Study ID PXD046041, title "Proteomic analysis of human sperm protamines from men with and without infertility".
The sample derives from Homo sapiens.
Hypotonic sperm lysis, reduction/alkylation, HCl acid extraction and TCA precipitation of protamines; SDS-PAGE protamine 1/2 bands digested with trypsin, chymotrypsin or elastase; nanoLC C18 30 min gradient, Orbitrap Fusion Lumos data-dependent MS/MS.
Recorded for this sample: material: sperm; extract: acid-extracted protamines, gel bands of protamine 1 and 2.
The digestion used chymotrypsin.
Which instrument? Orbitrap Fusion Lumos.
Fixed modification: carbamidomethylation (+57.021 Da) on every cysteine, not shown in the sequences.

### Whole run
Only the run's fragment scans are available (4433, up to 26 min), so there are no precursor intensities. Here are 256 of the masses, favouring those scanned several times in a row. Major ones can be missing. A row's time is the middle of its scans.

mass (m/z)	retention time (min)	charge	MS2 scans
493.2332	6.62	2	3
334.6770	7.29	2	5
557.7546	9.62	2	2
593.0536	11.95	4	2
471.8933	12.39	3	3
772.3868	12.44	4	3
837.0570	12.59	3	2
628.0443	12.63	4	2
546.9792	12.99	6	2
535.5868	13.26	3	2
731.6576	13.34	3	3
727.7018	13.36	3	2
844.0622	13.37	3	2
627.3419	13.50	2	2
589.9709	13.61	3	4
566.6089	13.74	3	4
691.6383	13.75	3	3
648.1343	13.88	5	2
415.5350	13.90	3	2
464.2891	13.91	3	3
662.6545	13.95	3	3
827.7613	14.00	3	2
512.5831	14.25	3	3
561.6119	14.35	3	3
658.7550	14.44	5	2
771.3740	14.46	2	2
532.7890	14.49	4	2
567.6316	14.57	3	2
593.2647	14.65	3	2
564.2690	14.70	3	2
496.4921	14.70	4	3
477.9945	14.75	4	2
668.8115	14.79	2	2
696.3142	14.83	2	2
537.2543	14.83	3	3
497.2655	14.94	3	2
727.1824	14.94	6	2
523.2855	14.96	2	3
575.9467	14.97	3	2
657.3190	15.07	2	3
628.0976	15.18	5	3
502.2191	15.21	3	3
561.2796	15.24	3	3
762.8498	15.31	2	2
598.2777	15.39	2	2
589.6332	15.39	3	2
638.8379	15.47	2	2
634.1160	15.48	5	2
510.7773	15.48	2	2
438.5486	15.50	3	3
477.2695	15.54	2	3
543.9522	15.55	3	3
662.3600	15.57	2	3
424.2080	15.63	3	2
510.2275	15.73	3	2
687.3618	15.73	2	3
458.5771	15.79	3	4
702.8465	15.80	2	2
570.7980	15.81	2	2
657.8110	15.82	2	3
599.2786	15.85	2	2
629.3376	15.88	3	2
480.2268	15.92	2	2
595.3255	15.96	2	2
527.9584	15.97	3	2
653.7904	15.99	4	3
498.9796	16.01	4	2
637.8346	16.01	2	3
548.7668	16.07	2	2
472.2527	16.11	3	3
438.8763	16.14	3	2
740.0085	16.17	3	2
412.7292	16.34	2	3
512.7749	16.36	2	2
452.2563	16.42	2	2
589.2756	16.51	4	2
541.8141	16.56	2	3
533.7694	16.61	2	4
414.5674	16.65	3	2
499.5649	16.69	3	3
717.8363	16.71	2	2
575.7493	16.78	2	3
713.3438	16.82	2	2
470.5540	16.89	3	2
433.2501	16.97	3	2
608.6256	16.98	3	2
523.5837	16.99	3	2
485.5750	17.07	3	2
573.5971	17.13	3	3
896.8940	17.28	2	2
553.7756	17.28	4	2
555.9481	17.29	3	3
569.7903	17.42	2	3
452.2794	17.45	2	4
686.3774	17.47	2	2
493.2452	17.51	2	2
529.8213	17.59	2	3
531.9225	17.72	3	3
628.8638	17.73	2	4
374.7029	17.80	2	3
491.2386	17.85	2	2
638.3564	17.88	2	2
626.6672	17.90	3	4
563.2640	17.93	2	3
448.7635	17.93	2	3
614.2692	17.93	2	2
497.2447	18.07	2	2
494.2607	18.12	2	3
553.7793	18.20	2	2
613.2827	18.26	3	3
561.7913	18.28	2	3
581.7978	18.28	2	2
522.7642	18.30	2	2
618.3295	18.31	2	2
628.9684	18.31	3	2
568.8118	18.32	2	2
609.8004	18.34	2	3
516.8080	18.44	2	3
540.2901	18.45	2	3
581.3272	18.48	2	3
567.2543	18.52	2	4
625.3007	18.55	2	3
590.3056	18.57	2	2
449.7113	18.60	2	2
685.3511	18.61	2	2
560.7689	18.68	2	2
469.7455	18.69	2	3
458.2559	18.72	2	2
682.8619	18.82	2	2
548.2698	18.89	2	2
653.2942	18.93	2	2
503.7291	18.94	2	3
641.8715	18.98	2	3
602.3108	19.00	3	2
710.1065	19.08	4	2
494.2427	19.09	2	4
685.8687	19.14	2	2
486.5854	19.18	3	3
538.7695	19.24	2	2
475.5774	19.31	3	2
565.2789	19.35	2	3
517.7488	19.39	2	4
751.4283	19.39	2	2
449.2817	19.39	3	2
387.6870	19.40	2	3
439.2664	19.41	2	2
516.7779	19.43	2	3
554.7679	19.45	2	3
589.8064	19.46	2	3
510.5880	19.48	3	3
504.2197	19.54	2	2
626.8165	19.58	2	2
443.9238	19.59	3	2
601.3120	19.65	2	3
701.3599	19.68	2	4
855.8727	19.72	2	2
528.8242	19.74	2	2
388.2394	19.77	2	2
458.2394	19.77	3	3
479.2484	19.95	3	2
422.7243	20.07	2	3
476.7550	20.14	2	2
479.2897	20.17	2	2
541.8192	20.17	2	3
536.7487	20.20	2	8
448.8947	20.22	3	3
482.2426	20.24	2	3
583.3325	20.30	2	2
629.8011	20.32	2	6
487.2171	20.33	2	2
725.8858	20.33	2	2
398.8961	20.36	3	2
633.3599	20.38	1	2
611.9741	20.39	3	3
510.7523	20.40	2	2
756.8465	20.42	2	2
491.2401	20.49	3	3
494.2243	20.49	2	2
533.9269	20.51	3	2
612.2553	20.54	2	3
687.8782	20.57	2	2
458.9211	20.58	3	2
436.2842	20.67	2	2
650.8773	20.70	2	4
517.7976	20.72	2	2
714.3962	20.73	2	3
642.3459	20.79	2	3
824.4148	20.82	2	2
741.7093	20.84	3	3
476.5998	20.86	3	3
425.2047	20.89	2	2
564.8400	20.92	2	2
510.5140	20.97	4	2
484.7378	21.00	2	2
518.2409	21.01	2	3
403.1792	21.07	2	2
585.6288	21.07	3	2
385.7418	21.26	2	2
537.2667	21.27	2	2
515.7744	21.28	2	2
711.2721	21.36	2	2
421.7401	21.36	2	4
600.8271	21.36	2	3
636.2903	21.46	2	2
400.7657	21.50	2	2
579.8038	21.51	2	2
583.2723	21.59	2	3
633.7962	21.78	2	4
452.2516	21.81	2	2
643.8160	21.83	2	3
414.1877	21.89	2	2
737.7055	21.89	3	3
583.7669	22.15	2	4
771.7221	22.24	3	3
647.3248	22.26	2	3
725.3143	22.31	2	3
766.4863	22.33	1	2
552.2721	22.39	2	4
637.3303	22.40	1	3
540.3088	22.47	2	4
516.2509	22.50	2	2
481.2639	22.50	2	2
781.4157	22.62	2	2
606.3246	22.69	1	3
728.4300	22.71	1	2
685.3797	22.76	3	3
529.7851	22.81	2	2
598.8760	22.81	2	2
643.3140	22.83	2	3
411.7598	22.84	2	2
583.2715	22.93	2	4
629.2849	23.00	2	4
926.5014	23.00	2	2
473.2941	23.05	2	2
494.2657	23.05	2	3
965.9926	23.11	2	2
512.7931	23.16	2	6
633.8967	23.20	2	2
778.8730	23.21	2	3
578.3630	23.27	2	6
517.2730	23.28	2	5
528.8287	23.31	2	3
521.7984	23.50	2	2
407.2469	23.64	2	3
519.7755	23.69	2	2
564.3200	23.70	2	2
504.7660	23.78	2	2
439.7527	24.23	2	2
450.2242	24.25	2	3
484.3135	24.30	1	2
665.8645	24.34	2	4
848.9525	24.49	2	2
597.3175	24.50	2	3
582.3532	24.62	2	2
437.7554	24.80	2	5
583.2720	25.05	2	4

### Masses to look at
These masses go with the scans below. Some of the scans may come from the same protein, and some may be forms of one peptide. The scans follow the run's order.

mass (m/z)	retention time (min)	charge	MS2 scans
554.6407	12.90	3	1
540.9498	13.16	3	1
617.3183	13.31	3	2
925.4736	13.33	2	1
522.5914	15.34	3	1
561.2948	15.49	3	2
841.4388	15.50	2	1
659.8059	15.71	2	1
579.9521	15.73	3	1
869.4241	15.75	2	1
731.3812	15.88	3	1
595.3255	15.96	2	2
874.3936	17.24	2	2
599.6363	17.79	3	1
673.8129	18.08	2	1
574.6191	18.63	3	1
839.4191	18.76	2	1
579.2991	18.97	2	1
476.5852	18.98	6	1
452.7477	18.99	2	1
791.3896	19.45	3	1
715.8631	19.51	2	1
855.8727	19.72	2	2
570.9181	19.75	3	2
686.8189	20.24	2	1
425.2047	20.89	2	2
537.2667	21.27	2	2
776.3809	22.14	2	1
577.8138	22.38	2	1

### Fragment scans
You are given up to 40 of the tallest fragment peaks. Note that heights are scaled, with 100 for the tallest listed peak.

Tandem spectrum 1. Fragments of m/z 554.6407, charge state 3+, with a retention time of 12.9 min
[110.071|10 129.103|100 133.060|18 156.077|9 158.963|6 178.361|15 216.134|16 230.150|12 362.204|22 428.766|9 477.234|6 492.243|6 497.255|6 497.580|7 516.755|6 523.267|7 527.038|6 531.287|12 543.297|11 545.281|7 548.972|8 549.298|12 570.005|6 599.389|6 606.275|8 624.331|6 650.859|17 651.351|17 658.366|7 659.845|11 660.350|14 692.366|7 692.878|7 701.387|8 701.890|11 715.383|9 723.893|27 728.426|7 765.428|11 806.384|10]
Matched peaks: 133.060 = y1 +N; 362.204 = y3 +TK; 477.234 = y4 +D; 606.275 = y5 +E; 806.384 = y7 +SL; 624.331 = y11(2+); 659.845 = y12(2+) +A; 723.893 = y13(2+) +K; 216.134 = b2 +SK; 599.389 = b6; 728.426 = b7 +E; 428.766 = b8(2+) +K; 650.859 = b12(2+); 701.387 = b13(2+) +T; 765.428 = b14(2+) +K; 523.267 = y9-18(2+); 715.383 = y13-17(2+); 692.366 = b13-18(2+); 692.878 = b13-17(2+); 548.972 = precursor-17(3+); 230.150 = internal TK; 660.350 = y12(2+) M+1; 701.890 = b13(2+) M+1
Candidates:
1) SKKAALEKSLEDTKN: 0.99
Protein: Keratin, type I cytoskeletal 9 (KRT9, P35527) (or a close relative), a common contaminant

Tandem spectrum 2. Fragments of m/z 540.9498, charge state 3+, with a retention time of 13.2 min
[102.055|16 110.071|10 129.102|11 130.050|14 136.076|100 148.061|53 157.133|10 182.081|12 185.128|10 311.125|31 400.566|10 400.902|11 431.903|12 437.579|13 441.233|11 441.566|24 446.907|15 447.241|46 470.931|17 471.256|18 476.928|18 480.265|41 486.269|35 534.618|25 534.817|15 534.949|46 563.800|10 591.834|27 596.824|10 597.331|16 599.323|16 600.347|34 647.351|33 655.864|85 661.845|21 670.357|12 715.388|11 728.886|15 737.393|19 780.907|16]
Matched peaks: 148.061 = y1 +E; 311.125 = y2 +Y; 185.128 = b2 +IA; 534.817 = b9(2+); 591.834 = b10(2+) +N; 655.864 = b11(2+) +Q; 737.393 = b12(2+) +Y; 130.050 = y1-18; 647.351 = b11-17(2+); 728.886 = b12-17(2+); 157.133 = a2; 534.949 = precursor-18(3+); 102.055 = E immonium; 136.076 = Y immonium
Candidates:
1) IAKNRKDIENQYE: 0.90
Protein: Keratin, type I cytoskeletal 9 (KRT9, P35527) (or a close relative), a common contaminant

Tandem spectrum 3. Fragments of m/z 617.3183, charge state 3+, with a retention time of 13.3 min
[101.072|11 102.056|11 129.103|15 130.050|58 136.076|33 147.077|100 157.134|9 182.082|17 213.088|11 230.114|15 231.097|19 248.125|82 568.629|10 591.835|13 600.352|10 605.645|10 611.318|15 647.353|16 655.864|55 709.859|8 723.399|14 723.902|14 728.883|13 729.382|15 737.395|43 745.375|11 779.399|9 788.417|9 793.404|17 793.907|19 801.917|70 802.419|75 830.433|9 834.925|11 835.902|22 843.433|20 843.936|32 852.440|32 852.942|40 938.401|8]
Against scan 2, this peptide measures about 229.11 Da heavier. The peaks in common include scan 2's b10(2+), b11(2+) and b12(2+).
Matched peaks: 147.077 = y1 +Q; 248.125 = y2 +T; 591.835 = b10(2+); 655.864 = b11(2+) +Q; 737.395 = b12(2+) +Y; 801.917 = b13(2+) +E; 852.440 = b14(2+) +T; 130.050 = y1-17; 230.114 = y2-18; 231.097 = y2-17; 647.353 = b11-17(2+); 728.883 = b12-17(2+); 793.404 = b13-17(2+); 843.433 = b14-18(2+); 843.936 = b14-17(2+); 157.134 = a2; 611.318 = precursor-18(3+); 101.072 = Q immonium; 102.056 = E immonium; 136.076 = Y immonium; 729.382 = b12-17(2+) M+1; 793.907 = b13-17(2+) M+1; 802.419 = b13(2+) M+1; 852.942 = b14(2+) M+1
Candidates:
1) IAKNRKDIENQYETQ: 0.90
Protein: Keratin, type I cytoskeletal 9 (KRT9, P35527) (or a close relative), a common contaminant

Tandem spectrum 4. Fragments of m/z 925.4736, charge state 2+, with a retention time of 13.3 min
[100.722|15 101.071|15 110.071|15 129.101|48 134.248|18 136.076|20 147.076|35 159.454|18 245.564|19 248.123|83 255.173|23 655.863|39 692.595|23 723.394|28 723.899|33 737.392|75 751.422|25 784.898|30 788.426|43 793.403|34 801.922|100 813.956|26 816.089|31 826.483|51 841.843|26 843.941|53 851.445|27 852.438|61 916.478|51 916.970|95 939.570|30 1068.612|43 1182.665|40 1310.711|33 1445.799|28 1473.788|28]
The same neutral mass as scan 3, at another charge and at about the same time. The peaks in common include scan 3's b11(2+), b12(2+), b13(2+), b14(2+), y1 and y2.
Matched peaks: 147.076 = y1 +Q; 248.123 = y2 +T; 826.483 = b7; 939.570 = b8 +I; 1068.612 = b9 +E; 1182.665 = b10 +N; 1310.711 = b11 +Q; 655.863 = b11(2+); 1473.788 = b12 +Y; 737.392 = b12(2+); 801.922 = b13(2+) +E; 852.438 = b14(2+) +T; 793.403 = b13-17(2+); 916.478 = precursor-18(2+); 916.970 = precursor-17(2+); 101.071 = Q immonium; 136.076 = Y immonium
Candidates:
1) IAKNRKDIENQYETQ: 0.99
Protein: Keratin, type I cytoskeletal 9 (KRT9, P35527) (or a close relative), a common contaminant

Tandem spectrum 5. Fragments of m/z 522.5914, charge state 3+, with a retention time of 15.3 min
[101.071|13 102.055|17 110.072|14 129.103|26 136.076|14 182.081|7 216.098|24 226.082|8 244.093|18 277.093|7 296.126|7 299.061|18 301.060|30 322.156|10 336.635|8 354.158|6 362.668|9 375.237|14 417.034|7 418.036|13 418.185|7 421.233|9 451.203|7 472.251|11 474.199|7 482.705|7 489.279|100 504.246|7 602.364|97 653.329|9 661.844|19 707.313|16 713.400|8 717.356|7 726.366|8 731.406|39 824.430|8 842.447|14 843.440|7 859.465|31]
Matched peaks: 375.237 = y3 +SRL; 489.279 = y4 +N; 602.364 = y5 +L; 731.406 = y6 +E; 859.465 = y7 +Q; 661.844 = y11(2+); 726.366 = y12(2+) +E; 244.093 = b2 +NE; 354.158 = b6(2+); 418.185 = b7(2+) +Q; 482.705 = b8(2+) +E; 472.251 = y4-17; 713.400 = y6-18; 842.447 = y7-17; 421.233 = y7-18(2+); 653.329 = y11-17(2+); 717.356 = y12-18(2+); 226.082 = b2-18; 474.199 = b8-17(2+); 216.098 = a2; 101.071 = Q immonium; 102.055 = E immonium
Candidates:
1) NEKSTM[+15.9949]QELNSRL: 0.99
Protein: Keratin, type I cytoskeletal 9 (KRT9, P35527) (or a close relative), a common contaminant

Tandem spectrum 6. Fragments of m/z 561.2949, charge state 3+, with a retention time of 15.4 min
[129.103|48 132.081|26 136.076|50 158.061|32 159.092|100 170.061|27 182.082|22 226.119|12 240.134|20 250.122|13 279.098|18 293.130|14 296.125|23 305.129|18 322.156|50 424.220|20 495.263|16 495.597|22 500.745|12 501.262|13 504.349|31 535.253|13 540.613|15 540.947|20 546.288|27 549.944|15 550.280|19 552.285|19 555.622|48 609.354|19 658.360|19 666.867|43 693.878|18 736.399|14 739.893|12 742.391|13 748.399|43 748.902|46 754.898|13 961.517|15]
Matched peaks: 182.082 = y1 +Y; 296.125 = y2 +N; 424.220 = y3 +K; 736.399 = y6 +AIQ; 961.517 = y9 +GPA; 609.354 = y11(2+) +KK; 666.867 = y12(2+) +D; 748.399 = y13(2+) +Y; 693.878 = b12(2+); 279.098 = y2-17; 535.253 = y4-17; 658.360 = y12-17(2+); 739.893 = y13-17(2+); 500.745 = b9-17(2+); 742.391 = b13-17(2+); 322.156 = a2; 555.622 = precursor-17(3+); 226.119 = internal GPA; 240.134 = internal PAA; 136.076 = Y immonium; 159.092 = W immonium; 748.902 = y13(2+) M+1
Candidates:
1) WYDKKGPAAIQKNY: 0.99
Protein: Keratin, type I cytoskeletal 9 (KRT9, P35527) (or a close relative), a common contaminant

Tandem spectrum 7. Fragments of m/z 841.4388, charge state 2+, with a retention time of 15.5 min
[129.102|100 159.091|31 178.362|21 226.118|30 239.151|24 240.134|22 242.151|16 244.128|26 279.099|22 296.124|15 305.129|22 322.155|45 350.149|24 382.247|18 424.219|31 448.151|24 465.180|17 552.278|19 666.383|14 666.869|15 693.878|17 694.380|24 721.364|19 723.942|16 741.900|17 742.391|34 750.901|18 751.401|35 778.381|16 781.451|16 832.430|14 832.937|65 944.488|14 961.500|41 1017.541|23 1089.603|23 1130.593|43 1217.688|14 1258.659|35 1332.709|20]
Same neutral mass as scan 6, at another charge and at about the same time. Shared peaks include that scan's b12(2+), y2, y3, y9 and y12(2+).
Matched peaks: 296.124 = y2 +NY; 424.219 = y3 +K; 552.278 = y4 +Q; 961.500 = y9; 1089.603 = y10 +K; 1217.688 = y11 +K; 1332.709 = y12 +D; 666.869 = y12(2+); 350.149 = b2 +WY; 465.180 = b3 +D; 721.364 = b5 +KK; 778.381 = b6 +G; 1130.593 = b10; 1258.659 = b11 +Q; 693.878 = b12(2+) +K; 750.901 = b13(2+) +N; 279.099 = y2-17; 944.488 = y9-17; 741.900 = b13-18(2+); 742.391 = b13-17(2+); 322.155 = a2; 832.430 = precursor-18(2+); 832.937 = precursor-17(2+); 226.118 = internal GPA; 240.134 = internal PAA; 242.151 = internal IQ; 244.128 = internal DK; 159.091 = W immonium; 694.380 = b12(2+) M+1
Candidates:
1) WYDKKGPAAIQKNY: 0.99
Protein: Keratin, type I cytoskeletal 9 (KRT9, P35527) (or a close relative), a common contaminant

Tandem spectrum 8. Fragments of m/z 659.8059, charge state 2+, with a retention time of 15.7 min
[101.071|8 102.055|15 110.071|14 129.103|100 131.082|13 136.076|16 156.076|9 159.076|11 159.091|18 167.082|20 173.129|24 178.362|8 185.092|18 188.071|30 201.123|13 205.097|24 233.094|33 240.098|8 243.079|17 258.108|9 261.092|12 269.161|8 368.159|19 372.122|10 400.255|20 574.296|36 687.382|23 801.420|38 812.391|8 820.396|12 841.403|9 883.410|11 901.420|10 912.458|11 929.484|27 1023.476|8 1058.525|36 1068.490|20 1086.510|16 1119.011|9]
Matched peaks: 574.296 = y5; 687.382 = y6 +L; 801.420 = y7 +N; 929.484 = y8 +Q; 1058.525 = y9 +E; 261.092 = b2 +EM; 901.420 = b7; 1086.510 = b9 +QG; 912.458 = y8-17; 243.079 = b2-18; 372.122 = b3-18; 883.410 = b7-18; 1068.490 = b9-18; 102.055 = a1; 233.094 = a2; 240.098 = internal EQ-18; 258.108 = internal EQ; 101.071 = Q immonium
Candidates:
1) EMEQNLRQGVD: 0.99
Protein: Keratin, type I cytoskeletal 9 (KRT9, P35527) (or a close relative), a common contaminant

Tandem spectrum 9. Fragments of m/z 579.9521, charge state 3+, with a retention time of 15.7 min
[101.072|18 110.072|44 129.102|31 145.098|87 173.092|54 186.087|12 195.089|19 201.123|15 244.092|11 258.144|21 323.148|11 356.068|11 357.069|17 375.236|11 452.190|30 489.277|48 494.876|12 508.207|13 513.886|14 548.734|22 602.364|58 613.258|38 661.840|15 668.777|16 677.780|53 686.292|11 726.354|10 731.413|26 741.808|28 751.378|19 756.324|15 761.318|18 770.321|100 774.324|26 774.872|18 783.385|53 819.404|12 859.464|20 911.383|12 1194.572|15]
Compared with scan 5, this peptide measures about 172.08 Da heavier. Recurring here: that scan's y3, y4, y5, y6, y7, y11(2+) and y12(2+).
Matched peaks: 375.236 = y3 +SRL; 489.277 = y4 +N; 602.364 = y5 +L; 731.413 = y6 +E; 859.464 = y7 +Q; 1194.572 = y10 +STM[+15.9949]; 661.840 = y11(2+) +K; 726.354 = y12(2+) +E; 783.385 = y13(2+) +N; 173.092 = b2 +TA; 774.872 = y13-17(2+); 145.098 = a2; 101.072 = Q immonium
Candidates:
1) TANEKSTM[+15.9949]QELNSRL: 0.99
Protein: Keratin, type I cytoskeletal 9 (KRT9, P35527) (or a close relative), a common contaminant

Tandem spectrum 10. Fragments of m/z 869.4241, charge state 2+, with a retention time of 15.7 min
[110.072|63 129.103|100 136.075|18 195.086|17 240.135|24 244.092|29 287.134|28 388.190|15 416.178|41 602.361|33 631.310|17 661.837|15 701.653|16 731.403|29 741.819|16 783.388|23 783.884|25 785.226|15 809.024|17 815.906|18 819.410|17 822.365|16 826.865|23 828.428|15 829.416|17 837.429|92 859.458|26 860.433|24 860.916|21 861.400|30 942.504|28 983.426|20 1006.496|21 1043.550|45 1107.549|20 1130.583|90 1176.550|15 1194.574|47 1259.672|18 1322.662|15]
Same neutral mass as scan 9, at another charge and at about the same time. The peaks in common include that scan's y5, y6, y7, y10, y11(2+) and y13(2+).
Matched peaks: 602.361 = y5; 731.403 = y6 +E; 859.458 = y7 +Q; 1006.496 = y8 +M[+15.9949]; 1107.549 = y9 +T; 1194.574 = y10 +S; 1322.662 = y11 +K; 661.837 = y11(2+); 783.388 = y13(2+) +NE; 287.134 = b3 +TAN; 416.178 = b4 +E; 631.310 = b6 +KS; 942.504 = y8-64; 1043.550 = y9-64; 1130.583 = y10-64; 1176.550 = y10-18; 837.429 = precursor-64(2+); 860.433 = precursor-18(2+); 860.916 = precursor-17(2+); 783.884 = y13(2+) M+1
Candidates:
1) TANEKSTM[+15.9949]QELNSRL: 0.99
Protein: Keratin, type I cytoskeletal 9 (KRT9, P35527) (or a close relative), a common contaminant

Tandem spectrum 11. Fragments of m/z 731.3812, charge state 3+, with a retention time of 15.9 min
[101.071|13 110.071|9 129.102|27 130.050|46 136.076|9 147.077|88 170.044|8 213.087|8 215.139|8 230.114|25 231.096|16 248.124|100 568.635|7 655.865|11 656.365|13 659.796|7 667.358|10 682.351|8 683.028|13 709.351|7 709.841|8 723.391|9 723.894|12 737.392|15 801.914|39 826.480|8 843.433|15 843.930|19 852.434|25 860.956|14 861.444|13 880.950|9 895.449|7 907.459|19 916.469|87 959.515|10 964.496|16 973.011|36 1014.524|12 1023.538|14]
Compared with scan 3, the neutral mass is about 342.19 Da heavier. Recurring here: scan 3's b11(2+), b12(2+), b13(2+), b14(2+), y1 and y2.
Matched peaks: 147.077 = y1 +Q; 248.124 = y2 +T; 826.480 = b7; 655.865 = b11(2+); 737.392 = b12(2+) +Y; 801.914 = b13(2+) +E; 852.434 = b14(2+) +T; 916.469 = b15(2+) +Q; 973.011 = b16(2+) +I; 1023.538 = b17(2+) +T; 130.050 = y1-17; 230.114 = y2-18; 231.096 = y2-17; 843.433 = b14-18(2+); 843.930 = b14-17(2+); 907.459 = b15-18(2+); 964.496 = b16-17(2+); 1014.524 = b17-18(2+); 215.139 = internal IT; 101.071 = Q immonium; 136.076 = Y immonium; 656.365 = b11(2+) M+1
Candidates:
1) IAKNRKDIENQYETQITQ: 0.90
Protein: Keratin, type I cytoskeletal 9 (KRT9, P35527) (or a close relative), a common contaminant

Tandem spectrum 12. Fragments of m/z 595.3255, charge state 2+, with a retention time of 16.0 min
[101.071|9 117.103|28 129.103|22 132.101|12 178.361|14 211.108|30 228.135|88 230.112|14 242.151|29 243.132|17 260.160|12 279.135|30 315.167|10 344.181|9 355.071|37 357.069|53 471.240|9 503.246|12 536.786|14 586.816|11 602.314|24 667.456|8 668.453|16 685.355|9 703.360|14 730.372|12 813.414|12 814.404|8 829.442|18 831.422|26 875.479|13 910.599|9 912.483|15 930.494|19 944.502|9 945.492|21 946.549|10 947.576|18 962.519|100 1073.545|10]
Matched peaks: 132.101 = y1 +L; 260.160 = y2 +Q; 875.479 = y8; 962.519 = y9 +S; 228.135 = b2 +VQ; 315.167 = b3 +S; 730.372 = b7; 829.442 = b8 +V; 930.494 = b9 +T; 242.151 = y2-18; 243.132 = y2-17; 344.181 = y3-17; 944.502 = y9-18; 945.492 = y9-17; 1073.545 = y10-17; 536.786 = y10-18(2+); 211.108 = b2-17; 912.483 = b9-18; 586.816 = precursor-17(2+); 230.112 = internal TQ; 101.071 = Q immonium
Candidates:
1) VQSSAKEVTQL: 0.99
Protein: Keratin, type I cytoskeletal 9 (KRT9, P35527) (or a close relative), a common contaminant

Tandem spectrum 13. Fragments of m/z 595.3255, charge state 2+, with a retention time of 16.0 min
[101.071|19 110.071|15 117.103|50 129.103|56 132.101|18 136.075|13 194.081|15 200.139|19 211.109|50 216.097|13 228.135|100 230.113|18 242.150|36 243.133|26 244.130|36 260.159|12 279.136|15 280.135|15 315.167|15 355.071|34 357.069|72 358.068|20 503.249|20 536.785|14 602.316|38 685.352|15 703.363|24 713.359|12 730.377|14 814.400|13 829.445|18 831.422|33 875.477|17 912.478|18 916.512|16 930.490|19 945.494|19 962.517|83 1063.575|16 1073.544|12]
The same precursor as scan 12 and at about the same time. The peaks in common include that scan's b3, b7, b8, b9, y1, y2, y8 and y9.
Matched peaks: 132.101 = y1 +L; 260.159 = y2 +Q; 875.477 = y8; 962.517 = y9 +S; 228.135 = b2 +VQ; 315.167 = b3 +S; 730.377 = b7; 829.445 = b8 +V; 930.490 = b9 +T; 242.150 = y2-18; 243.133 = y2-17; 945.494 = y9-17; 1073.544 = y10-17; 536.785 = y10-18(2+); 211.109 = b2-17; 912.478 = b9-18; 200.139 = a2; 216.097 = internal QS; 230.113 = internal TQ; 101.071 = Q immonium
Candidates:
1) VQSSAKEVTQL: 0.99
Protein: Keratin, type I cytoskeletal 9 (KRT9, P35527) (or a close relative), a common contaminant

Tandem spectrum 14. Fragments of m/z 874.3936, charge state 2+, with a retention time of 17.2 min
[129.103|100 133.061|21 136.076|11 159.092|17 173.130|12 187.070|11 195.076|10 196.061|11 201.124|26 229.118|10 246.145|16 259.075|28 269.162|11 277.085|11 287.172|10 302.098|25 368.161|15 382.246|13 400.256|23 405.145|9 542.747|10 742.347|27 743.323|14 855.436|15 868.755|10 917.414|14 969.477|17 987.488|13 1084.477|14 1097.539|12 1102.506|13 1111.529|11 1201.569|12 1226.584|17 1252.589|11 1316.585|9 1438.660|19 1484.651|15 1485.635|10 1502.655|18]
Matched peaks: 133.061 = y1 +N; 246.145 = y2 +I; 987.488 = y9; 277.085 = b2 +EM[+15.9949]; 917.414 = b7; 1102.506 = b9 +QG; 1201.569 = b10 +V; 1316.585 = b11 +D; 1502.655 = b13 +AD; 229.118 = y2-17; 969.477 = y9-18; 259.075 = b2-18; 1084.477 = b9-18; 542.747 = b9-18(2+); 1252.589 = b11-64; 1438.660 = b13-64; 1484.651 = b13-18; 1485.635 = b13-17; 743.323 = b13-17(2+); 302.098 = internal DAD; 405.145 = internal M[+15.9949]EQ
Candidates:
1) EM[+15.9949]EQNLRQGVDADIN: 0.90
Protein: Keratin, type I cytoskeletal 9 (KRT9, P35527) (or a close relative), a common contaminant

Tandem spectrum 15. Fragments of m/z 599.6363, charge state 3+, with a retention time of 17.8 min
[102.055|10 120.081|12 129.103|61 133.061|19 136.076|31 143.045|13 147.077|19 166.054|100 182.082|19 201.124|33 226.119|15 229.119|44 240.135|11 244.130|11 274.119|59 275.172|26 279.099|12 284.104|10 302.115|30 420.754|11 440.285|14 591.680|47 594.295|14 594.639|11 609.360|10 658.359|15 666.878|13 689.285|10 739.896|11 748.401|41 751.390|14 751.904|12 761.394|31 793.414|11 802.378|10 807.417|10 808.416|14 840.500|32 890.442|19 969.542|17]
Against scan 6, this peptide measures about 115.02 Da heavier. The peaks in common include that scan's y1, y11(2+) and y13(2+). Moved by the same mass, divided by the ion's charge: scan 6's b12(2+) to 751.390 (b13(2+) here).
Matched peaks: 182.082 = y1 +Y; 609.360 = y11(2+); 748.401 = y13(2+) +YD; 302.115 = b2 +DW; 751.390 = b13(2+); 808.416 = b14(2+) +N; 279.099 = y2-17; 658.359 = y12-17(2+); 284.104 = b2-18; 274.119 = a2; 226.119 = internal GPA; 240.135 = internal PAA; 136.076 = Y immonium
Candidates:
1) DWYDKKGPAAIQKNY: 0.90
Protein: Keratin, type I cytoskeletal 9 (KRT9, P35527) (or a close relative), a common contaminant

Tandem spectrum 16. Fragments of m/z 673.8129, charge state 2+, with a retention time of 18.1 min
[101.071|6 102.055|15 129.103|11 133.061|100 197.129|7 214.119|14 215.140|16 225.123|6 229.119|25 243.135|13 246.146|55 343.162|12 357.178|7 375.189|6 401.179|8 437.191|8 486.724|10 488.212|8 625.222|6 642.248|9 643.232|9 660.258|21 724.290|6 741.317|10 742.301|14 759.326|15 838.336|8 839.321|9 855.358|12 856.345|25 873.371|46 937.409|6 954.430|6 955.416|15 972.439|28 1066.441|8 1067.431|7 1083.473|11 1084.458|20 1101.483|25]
Matched peaks: 133.061 = y1 +N; 246.146 = y2 +I; 375.189 = y3 +E; 401.179 = b4; 488.212 = b5 +S; 660.258 = b7 +GD; 759.326 = b8 +V; 873.371 = b9 +N; 972.439 = b10 +V; 1101.483 = b11 +E; 229.119 = y2-17; 357.178 = y3-18; 642.248 = b7-18; 643.232 = b7-17; 741.317 = b8-18; 742.301 = b8-17; 855.358 = b9-18; 856.345 = b9-17; 954.430 = b10-18; 955.416 = b10-17; 1083.473 = b11-18; 1084.458 = b11-17; 214.119 = internal VN; 215.140 = internal EI-28; 225.123 = internal EI-18; 243.135 = internal EI; 343.162 = internal NVE; 101.071 = Q immonium; 102.055 = E immonium
Candidates:
1) TGQNSGDVNVEIN: 0.99
Protein: Keratin, type I cytoskeletal 9 (KRT9, P35527) (or a close relative), a common contaminant

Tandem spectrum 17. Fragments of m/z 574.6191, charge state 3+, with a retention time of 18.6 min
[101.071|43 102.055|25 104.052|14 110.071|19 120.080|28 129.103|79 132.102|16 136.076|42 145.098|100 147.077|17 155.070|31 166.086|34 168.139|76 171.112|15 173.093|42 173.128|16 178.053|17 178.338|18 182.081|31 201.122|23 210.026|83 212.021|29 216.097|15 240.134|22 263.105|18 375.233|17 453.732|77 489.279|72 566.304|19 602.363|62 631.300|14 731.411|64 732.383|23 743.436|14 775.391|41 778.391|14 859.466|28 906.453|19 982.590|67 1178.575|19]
Compared with scan 10, the neutral mass is about 16.00 Da lighter. Recurring here: that scan's b6, y5, y6 and y7. Moved by the same mass, divided by the ion's charge: that scan's y10 to 1178.575, y13(2+) to 775.391.
Matched peaks: 132.102 = y1 +L; 375.233 = y3 +SR; 489.279 = y4 +N; 602.363 = y5 +L; 731.411 = y6 +E; 859.466 = y7 +Q; 1178.575 = y10 +STM; 775.391 = y13(2+) +NEK; 173.093 = b2 +TA; 631.300 = b6; 145.098 = a2; 101.071 = Q immonium; 102.055 = E immonium; 104.052 = M immonium
Candidates:
1) TANEKSTMQELNSRL: 0.99
Protein: Keratin, type I cytoskeletal 9 (KRT9, P35527) (or a close relative), a common contaminant

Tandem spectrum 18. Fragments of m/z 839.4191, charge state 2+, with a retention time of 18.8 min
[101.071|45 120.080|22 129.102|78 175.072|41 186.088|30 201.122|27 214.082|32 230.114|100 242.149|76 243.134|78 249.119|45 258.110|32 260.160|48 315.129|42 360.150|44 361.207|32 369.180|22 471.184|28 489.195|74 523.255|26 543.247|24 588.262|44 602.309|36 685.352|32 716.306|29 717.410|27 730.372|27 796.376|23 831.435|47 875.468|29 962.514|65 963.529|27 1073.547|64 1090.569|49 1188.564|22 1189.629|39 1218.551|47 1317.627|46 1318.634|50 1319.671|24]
Relative to scan 12, the neutral mass is about 488.19 Da heavier. Recurring here: that scan's y2, y8 and y9. Moved by the same mass: that scan's b7 to 1218.551 (b12 here), b8 to 1317.627 (b13 here).
Matched peaks: 260.160 = y2 +QL; 361.207 = y3 +T; 717.410 = y6 +KEV; 875.468 = y8 +SA; 962.514 = y9 +S; 1090.569 = y10 +Q; 1189.629 = y11 +V; 175.072 = b2 +SS; 360.150 = b4 +GQ; 489.195 = b5 +E; 588.262 = b6 +V; 1218.551 = b12; 1317.627 = b13 +V; 242.149 = y2-18; 243.134 = y2-17; 1073.547 = y10-17; 214.082 = b3-18; 471.184 = b5-18; 186.088 = internal GQ; 201.122 = internal VT; 230.114 = internal TQ; 315.129 = internal GQE; 101.071 = Q immonium; 1318.634 = b13 M+1
Candidates:
1) SSGQEVQSSAKEVTQL: 0.99
Protein: Keratin, type I cytoskeletal 9 (KRT9, P35527) (or a close relative), a common contaminant

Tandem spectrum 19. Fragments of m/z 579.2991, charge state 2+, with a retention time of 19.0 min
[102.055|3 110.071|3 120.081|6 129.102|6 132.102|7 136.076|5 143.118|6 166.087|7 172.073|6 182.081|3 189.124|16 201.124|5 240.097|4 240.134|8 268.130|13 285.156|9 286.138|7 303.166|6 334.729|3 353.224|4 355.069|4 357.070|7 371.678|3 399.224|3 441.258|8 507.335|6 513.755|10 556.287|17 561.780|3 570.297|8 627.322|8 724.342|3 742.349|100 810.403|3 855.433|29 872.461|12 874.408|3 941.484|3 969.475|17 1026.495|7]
Matched peaks: 132.102 = y1 +L; 189.124 = y2 +G; 303.166 = y3 +N; 441.258 = b4; 556.287 = b5 +D; 627.322 = b6 +A; 742.349 = b7 +D; 371.678 = b7(2+); 855.433 = b8 +I; 969.475 = b9 +N; 1026.495 = b10 +G; 513.755 = b10(2+); 285.156 = y3-18; 286.138 = y3-17; 399.224 = y4-17; 724.342 = b7-18; 941.484 = a9; 570.297 = precursor-18(2+); 172.073 = internal NG
Candidates:
1) RQGVDADINGL: 0.98
Protein: Keratin, type I cytoskeletal 9 (KRT9, P35527) (or a close relative), a common contaminant

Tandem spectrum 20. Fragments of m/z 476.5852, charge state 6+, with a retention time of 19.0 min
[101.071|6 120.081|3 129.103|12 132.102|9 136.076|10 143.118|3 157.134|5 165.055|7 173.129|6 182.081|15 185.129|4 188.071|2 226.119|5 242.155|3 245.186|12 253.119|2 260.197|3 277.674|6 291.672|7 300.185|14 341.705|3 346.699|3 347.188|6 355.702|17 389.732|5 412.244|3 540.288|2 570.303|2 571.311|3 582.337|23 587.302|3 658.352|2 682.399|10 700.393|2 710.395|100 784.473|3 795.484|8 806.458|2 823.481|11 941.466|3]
Matched peaks: 182.081 = y1 +Y; 582.337 = b6; 291.672 = b6(2+); 710.395 = b8 +GA; 355.702 = b8(2+); 941.466 = y15-17(2+); 346.699 = b8-18(2+); 347.188 = b8-17(2+); 682.399 = a8; 157.134 = internal AL-28; 185.129 = internal AL; 136.076 = Y immonium
Candidates:
1) RAAVPSGASTGIYEALELRDNDKTRY isolated at M+1: 0.45
2) EIDKLTGYKTKSLLCMPIRSSDGEI: 0.10
More than one sequence is compatible with the scan.
Protein: Alpha-enolase (ENO1, P06733), if the peptide is right

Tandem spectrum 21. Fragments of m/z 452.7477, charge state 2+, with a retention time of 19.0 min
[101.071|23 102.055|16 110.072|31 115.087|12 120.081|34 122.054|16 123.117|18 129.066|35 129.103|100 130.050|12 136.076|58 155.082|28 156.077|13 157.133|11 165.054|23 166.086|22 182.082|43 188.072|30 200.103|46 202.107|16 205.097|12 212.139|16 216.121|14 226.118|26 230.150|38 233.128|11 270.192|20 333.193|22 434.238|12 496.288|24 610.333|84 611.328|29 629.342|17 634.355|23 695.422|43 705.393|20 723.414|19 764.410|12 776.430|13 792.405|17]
Matched peaks: 205.097 = y1 +W; 333.193 = y2 +K; 434.238 = y3 +T; 634.355 = y5 +SL; 705.393 = y6 +A; 776.430 = y7 +A; 129.066 = b2 +AG; 200.103 = b3 +A; 101.071 = a2
Candidates:
1) AGAASLTKW: 0.99
Protein: Protein Flattop (CFAP126, Q5VTH2)

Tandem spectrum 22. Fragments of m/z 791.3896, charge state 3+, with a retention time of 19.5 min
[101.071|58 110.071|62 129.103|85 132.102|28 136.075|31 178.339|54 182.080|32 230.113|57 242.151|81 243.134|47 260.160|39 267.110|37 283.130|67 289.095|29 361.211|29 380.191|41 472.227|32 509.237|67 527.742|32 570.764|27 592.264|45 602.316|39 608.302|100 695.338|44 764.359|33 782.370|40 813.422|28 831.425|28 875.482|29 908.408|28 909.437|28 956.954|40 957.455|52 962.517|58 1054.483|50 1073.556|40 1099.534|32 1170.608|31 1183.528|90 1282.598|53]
Compared with scan 18, the neutral mass is about 694.32 Da heavier. Recurring here: scan 18's y2, y3, y8 and y9. Moved by the same mass: scan 18's b4 to 1054.483 (b10 here), b5 to 1183.528 (b11 here), b6 to 1282.598 (b12 here).
Matched peaks: 132.102 = y1 +L; 260.160 = y2 +Q; 361.211 = y3 +T; 875.482 = y8; 962.517 = y9 +S; 243.134 = b2 +IE; 380.191 = b3 +H; 509.237 = b4 +E; 608.302 = b5 +V; 695.338 = b6 +S; 782.370 = b7 +S; 1054.483 = b10 +SGQ; 527.742 = b10(2+); 1183.528 = b11 +E; 592.264 = b11(2+); 1282.598 = b12 +V; 956.954 = b18(2+); 242.151 = y2-18; 1073.556 = y10-17; 764.359 = b7-18; 908.408 = b9-18; 230.113 = internal TQ; 267.110 = internal EH; 101.071 = Q immonium; 110.071 = H immonium; 957.455 = b18(2+) M+1
Candidates:
1) IEHEVSSSGQEVQSSAKEVTQL: 0.99
Protein: Keratin, type I cytoskeletal 9 (KRT9, P35527) (or a close relative), a common contaminant

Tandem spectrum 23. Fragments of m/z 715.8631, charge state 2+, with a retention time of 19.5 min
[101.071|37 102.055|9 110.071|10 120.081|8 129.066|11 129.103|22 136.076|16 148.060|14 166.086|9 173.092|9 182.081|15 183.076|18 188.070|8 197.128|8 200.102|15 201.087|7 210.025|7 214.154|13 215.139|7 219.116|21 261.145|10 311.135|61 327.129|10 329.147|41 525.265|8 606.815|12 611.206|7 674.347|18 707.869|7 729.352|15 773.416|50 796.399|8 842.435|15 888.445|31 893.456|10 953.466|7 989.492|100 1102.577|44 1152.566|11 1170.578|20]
Matched peaks: 148.060 = y1 +E; 261.145 = y2 +I; 674.347 = y5 +RQE; 773.416 = y6 +V; 888.445 = y7 +D; 989.492 = y8 +T; 1102.577 = y9 +I; 201.087 = b2 +EA; 329.147 = b3 +Q; 1170.578 = b10; 606.815 = y10-18(2+); 183.076 = b2-18; 311.135 = b3-18; 525.265 = b5-18; 1152.566 = b10-18; 102.055 = a1; 173.092 = a2; 197.128 = internal IT-18; 200.102 = internal AQ; 215.139 = internal IT; 101.071 = Q immonium
Candidates:
1) EAQITDVRQEIE: 0.99
Protein: Keratin, type I cytoskeletal 9 (KRT9, P35527) (or a close relative), a common contaminant

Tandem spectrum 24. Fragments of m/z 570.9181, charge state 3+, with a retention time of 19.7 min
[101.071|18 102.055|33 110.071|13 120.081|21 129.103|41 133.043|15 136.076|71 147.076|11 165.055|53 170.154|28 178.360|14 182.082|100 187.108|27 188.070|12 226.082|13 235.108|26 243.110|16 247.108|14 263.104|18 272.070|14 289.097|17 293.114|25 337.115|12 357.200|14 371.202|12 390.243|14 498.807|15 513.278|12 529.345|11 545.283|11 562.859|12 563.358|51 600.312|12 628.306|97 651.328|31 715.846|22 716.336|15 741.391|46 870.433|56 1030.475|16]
Matched peaks: 182.082 = y1 +Y; 371.202 = b3 +DVR; 628.306 = b5 +QE; 741.391 = b6 +I; 870.433 = b7 +E; 293.114 = y2-18; 187.108 = a2; 600.312 = a5; 243.110 = internal QN; 289.097 = internal CQ; 513.278 = internal VRQE; 101.071 = Q immonium; 102.055 = E immonium; 133.043 = C(cam) immonium; 136.076 = Y immonium
Candidates:
1) DVRQEIECQNQEY: 0.99
Protein: Keratin, type I cytoskeletal 9 (KRT9, P35527) (or a close relative), a common contaminant

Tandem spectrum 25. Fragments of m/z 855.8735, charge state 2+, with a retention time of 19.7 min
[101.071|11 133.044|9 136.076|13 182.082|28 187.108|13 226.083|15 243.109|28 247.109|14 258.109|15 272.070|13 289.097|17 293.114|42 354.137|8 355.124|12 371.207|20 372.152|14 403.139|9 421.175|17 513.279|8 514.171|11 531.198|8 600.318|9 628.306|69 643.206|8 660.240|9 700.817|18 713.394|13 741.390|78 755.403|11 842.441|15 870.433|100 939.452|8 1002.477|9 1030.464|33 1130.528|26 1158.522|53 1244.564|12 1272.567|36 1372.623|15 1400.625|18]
Same neutral mass as scan 24, in a different charge state and at about the same time. Recurring here: that scan's b3, b5, b6, b7 and y1.
Matched peaks: 182.082 = y1 +Y; 371.207 = b3 +DVR; 628.306 = b5 +QE; 741.390 = b6 +I; 870.433 = b7 +E; 1030.464 = b8 +C; 1158.522 = b9 +Q; 1272.567 = b10 +N; 1400.625 = b11 +Q; 700.817 = b11(2+); 293.114 = y2-18; 421.175 = y3-18; 187.108 = a2; 713.394 = a6; 842.441 = a7; 1130.528 = a9; 1244.564 = a10; 1372.623 = a11; 243.109 = internal QN; 258.109 = internal QE; 289.097 = internal CQ; 372.152 = internal NQE; 403.139 = internal CQN; 513.279 = internal VRQE; 531.198 = internal CQNQ; 101.071 = Q immonium; 133.044 = C(cam) immonium; 136.076 = Y immonium
Candidates:
1) DVRQEIECQNQEY: 0.99
Protein: Keratin, type I cytoskeletal 9 (KRT9, P35527) (or a close relative), a common contaminant

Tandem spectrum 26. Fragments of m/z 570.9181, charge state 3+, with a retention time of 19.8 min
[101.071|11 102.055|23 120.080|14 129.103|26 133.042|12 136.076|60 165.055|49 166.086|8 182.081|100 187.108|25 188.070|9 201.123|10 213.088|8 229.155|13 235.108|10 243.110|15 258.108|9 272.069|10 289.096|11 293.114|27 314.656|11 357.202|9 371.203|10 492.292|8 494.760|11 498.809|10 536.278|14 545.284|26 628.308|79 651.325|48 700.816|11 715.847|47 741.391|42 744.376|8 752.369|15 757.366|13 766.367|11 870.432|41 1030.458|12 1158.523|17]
Same precursor as scan 24 and at about the same time. The peaks in common include that scan's b3, b5, b6, b7 and y1.
Matched peaks: 182.081 = y1 +Y; 371.203 = b3 +DVR; 628.308 = b5 +QE; 314.656 = b5(2+); 741.391 = b6 +I; 870.432 = b7 +E; 1030.458 = b8 +C; 1158.523 = b9 +Q; 700.816 = b11(2+) +NQ; 293.114 = y2-18; 187.108 = a2; 243.110 = internal QN; 258.108 = internal QE; 289.096 = internal CQ; 101.071 = Q immonium; 102.055 = E immonium; 133.042 = C(cam) immonium; 136.076 = Y immonium
Candidates:
1) DVRQEIECQNQEY: 0.99
Protein: Keratin, type I cytoskeletal 9 (KRT9, P35527) (or a close relative), a common contaminant

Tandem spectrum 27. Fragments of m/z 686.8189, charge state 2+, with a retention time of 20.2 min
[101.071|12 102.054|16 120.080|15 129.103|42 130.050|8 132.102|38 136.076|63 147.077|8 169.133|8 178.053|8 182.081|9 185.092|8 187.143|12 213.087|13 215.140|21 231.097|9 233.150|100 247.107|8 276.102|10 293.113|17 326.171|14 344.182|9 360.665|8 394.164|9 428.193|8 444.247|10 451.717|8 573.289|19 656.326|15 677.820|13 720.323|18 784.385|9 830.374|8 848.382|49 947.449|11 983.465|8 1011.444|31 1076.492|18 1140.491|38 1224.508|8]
Matched peaks: 132.102 = y1 +L; 233.150 = y2 +T; 444.247 = b4; 573.289 = b5 +E; 720.323 = b6 +M[+15.9949]; 360.665 = b6(2+); 848.382 = b7 +Q; 1011.444 = b8 +Y; 1140.491 = b9 +E; 215.140 = y2-18; 344.182 = y3-18; 656.326 = b6-64; 784.385 = b7-64; 830.374 = b7-18; 947.449 = b8-64; 1076.492 = b9-64; 1224.508 = b10-17; 677.820 = precursor-18(2+); 213.087 = internal ET-18; 231.097 = internal ET; 276.102 = internal M[+15.9949]Q; 293.113 = internal YE; 394.164 = internal YET; 101.071 = Q immonium; 102.054 = E immonium; 136.076 = Y immonium
Candidates:
1) KSDLEM[+15.9949]QYETL: 0.99
Protein: Keratin, type I cytoskeletal 9 (KRT9, P35527) (or a close relative), a common contaminant

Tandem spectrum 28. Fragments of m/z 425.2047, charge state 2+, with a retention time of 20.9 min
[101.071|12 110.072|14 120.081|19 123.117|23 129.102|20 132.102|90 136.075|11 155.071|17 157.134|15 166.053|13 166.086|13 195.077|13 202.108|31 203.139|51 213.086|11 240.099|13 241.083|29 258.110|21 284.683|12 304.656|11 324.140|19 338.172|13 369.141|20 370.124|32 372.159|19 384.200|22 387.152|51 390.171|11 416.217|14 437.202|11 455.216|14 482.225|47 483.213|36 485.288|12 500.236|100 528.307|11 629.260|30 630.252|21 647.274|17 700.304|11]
Matched peaks: 132.102 = y1 +L; 203.139 = y2 +A; 258.110 = b2 +QE; 387.152 = b3 +E; 500.236 = b4 +L; 647.274 = b5 +M[+15.9949]; 528.307 = y5-64; 240.099 = b2-18; 241.083 = b2-17; 369.141 = b3-18; 370.124 = b3-17; 482.225 = b4-18; 483.213 = b4-17; 629.260 = b5-18; 630.252 = b5-17; 700.304 = b6-18; 101.071 = a1; 372.159 = internal ELM[+15.9949]-18; 390.171 = internal ELM[+15.9949]
Candidates:
1) QEELM[+15.9949]AL: 0.99
Protein: Keratin, type I cytoskeletal 9 (KRT9, P35527) (or a close relative), a common contaminant

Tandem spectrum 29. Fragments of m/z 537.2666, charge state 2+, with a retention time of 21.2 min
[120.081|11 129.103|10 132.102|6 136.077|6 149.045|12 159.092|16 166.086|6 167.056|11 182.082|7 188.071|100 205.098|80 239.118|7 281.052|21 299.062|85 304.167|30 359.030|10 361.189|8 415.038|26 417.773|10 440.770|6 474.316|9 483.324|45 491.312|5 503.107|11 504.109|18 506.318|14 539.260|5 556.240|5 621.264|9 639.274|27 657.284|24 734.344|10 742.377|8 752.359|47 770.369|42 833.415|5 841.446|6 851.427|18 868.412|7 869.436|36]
Matched peaks: 205.098 = y1 +W; 304.167 = y2 +V; 239.118 = b2 +TH; 556.240 = b5 +TDT; 657.284 = b6 +T; 770.369 = b7 +I; 869.436 = b8 +V; 639.274 = b6-18; 752.359 = b7-18; 851.427 = b8-18; 742.377 = a7; 841.446 = a8; 159.092 = W immonium
Candidates:
1) THTDTTIVW: 0.99
Protein: PIK3R3 upstream open reading frame protein (P3R3URF, A0A087WWA1)

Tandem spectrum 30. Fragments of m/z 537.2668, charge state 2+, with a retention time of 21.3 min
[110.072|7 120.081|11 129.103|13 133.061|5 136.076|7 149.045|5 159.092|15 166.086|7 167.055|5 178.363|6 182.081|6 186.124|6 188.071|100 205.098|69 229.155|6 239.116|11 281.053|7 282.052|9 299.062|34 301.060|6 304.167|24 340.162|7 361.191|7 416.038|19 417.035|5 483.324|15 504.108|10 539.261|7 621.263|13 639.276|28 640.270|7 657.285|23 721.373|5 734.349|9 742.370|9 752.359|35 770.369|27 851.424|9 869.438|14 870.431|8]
The same precursor as scan 29 and at about the same time. Recurring here: that scan's b2, b6, b7, b8, y1 and y2.
Matched peaks: 205.098 = y1 +W; 304.167 = y2 +V; 239.116 = b2 +TH; 340.162 = b3 +T; 657.285 = b6 +DTT; 770.369 = b7 +I; 869.438 = b8 +V; 639.276 = b6-18; 752.359 = b7-18; 851.424 = b8-18; 742.370 = a7; 110.072 = H immonium; 159.092 = W immonium
Candidates:
1) THTDTTIVW: 0.99
Protein: PIK3R3 upstream open reading frame protein (P3R3URF, A0A087WWA1)

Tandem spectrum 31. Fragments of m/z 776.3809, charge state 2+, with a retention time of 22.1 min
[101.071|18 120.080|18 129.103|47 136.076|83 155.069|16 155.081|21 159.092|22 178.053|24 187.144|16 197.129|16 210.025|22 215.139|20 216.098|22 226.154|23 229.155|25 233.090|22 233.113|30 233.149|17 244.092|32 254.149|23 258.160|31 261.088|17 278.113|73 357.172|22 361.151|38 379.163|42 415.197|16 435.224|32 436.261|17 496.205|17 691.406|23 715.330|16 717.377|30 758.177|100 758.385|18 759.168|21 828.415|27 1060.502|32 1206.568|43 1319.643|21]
Matched peaks: 233.113 = y2 +VD; 717.377 = y6; 1060.502 = y9 +DDL; 278.113 = b2 +YN; 379.163 = b3 +T; 1206.568 = b10; 1319.643 = b11 +I; 261.088 = b2-17; 361.151 = b3-18; 101.071 = Q immonium; 136.076 = Y immonium
Candidates:
1) YNTIDDLKDQIVD: 0.99
Protein: Keratin, type I cytoskeletal 9 (KRT9, P35527) (or a close relative), a common contaminant

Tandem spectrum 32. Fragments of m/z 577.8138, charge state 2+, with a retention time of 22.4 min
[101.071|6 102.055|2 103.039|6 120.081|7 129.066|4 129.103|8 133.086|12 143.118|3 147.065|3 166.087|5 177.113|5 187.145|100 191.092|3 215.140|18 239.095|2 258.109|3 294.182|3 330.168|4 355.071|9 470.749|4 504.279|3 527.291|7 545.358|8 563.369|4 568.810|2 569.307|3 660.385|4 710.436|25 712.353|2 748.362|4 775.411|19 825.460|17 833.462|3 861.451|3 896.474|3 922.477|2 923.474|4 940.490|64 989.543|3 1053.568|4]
Matched peaks: 166.087 = y1 +F; 294.182 = y2 +K; 563.369 = y4 +RI; 710.436 = y5 +F; 825.460 = y6 +D; 940.490 = y7 +D; 470.749 = y7(2+); 1053.568 = y8 +L; 527.291 = y8(2+); 215.140 = b2 +TL; 330.168 = b3 +D; 748.362 = b6 +DFR; 861.451 = b7 +I; 989.543 = b8 +K; 545.358 = y4-18; 922.477 = y7-18; 923.474 = y7-17; 187.145 = a2; 568.810 = precursor-18(2+); 569.307 = precursor-17(2+); 120.081 = F immonium
Candidates:
1) TLDDFRIKF: 0.99
Protein: Keratin, type I cytoskeletal 9 (KRT9, P35527) (or a close relative), a common contaminant

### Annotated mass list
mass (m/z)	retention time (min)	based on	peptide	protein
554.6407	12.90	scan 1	SKKAALEKSLEDTKN	KRT9 (or a close relative), a contaminant
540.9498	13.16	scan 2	IAKNRKDIENQYE	KRT9 (or a close relative), a contaminant
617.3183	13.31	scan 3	IAKNRKDIENQYETQ	KRT9 (or a close relative), a contaminant
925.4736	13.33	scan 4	IAKNRKDIENQYETQ	KRT9 (or a close relative), a contaminant
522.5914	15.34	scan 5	NEKSTM[+15.9949]QELNSRL	KRT9 (or a close relative), a contaminant
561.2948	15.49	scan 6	WYDKKGPAAIQKNY	KRT9 (or a close relative), a contaminant
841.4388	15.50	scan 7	WYDKKGPAAIQKNY	KRT9 (or a close relative), a contaminant
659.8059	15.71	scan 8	EMEQNLRQGVD	KRT9 (or a close relative), a contaminant
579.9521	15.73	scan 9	TANEKSTM[+15.9949]QELNSRL	KRT9 (or a close relative), a contaminant
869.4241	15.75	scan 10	TANEKSTM[+15.9949]QELNSRL	KRT9 (or a close relative), a contaminant
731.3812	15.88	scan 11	IAKNRKDIENQYETQITQ	KRT9 (or a close relative), a contaminant
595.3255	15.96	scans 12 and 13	VQSSAKEVTQL	KRT9 (or a close relative), a contaminant
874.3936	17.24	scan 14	EM[+15.9949]EQNLRQGVDADIN	KRT9 (or a close relative), a contaminant
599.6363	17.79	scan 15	DWYDKKGPAAIQKNY	KRT9 (or a close relative), a contaminant
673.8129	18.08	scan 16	TGQNSGDVNVEIN	KRT9 (or a close relative), a contaminant
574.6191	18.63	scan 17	TANEKSTMQELNSRL	KRT9 (or a close relative), a contaminant
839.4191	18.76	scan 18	SSGQEVQSSAKEVTQL	KRT9 (or a close relative), a contaminant
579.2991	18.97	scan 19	RQGVDADINGL	KRT9 (or a close relative), a contaminant
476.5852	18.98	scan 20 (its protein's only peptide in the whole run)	RAAVPSGASTGIYEALELRDNDKTRY isolated at M+1 (only a guess)	ENO1, if the peptide is right (rests on one peptide)
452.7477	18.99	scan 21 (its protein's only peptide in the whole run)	AGAASLTKW	CFAP126 (rests on one peptide)
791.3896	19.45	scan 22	IEHEVSSSGQEVQSSAKEVTQL	KRT9 (or a close relative), a contaminant
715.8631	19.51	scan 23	EAQITDVRQEIE	KRT9 (or a close relative), a contaminant
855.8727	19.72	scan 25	DVRQEIECQNQEY	KRT9 (or a close relative), a contaminant
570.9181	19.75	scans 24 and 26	DVRQEIECQNQEY	KRT9 (or a close relative), a contaminant
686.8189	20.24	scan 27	KSDLEM[+15.9949]QYETL	KRT9 (or a close relative), a contaminant
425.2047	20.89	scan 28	QEELM[+15.9949]AL	KRT9 (or a close relative), a contaminant
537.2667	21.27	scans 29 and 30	THTDTTIVW	P3R3URF
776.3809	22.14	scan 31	YNTIDDLKDQIVD	KRT9 (or a close relative), a contaminant
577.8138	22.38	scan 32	TLDDFRIKF	KRT9 (or a close relative), a contaminant

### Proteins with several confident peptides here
- Scans 1, 2, 3, 4, 5, 6, 7, 8, 9, 10, 11, 12, 13, 14, 15, 16, 17, 18, 19, 22, 23, 24, 25, 26, 27, 28, 31 and 32: 21 peptides of Keratin, type I cytoskeletal 9 (KRT9, P35527), a common contaminant. These scans cover residues 150-164, 187-201, 205-217, 235-260, 271-288, 300-312, 334-373, 389-403 and 420-437 of its 623 residues.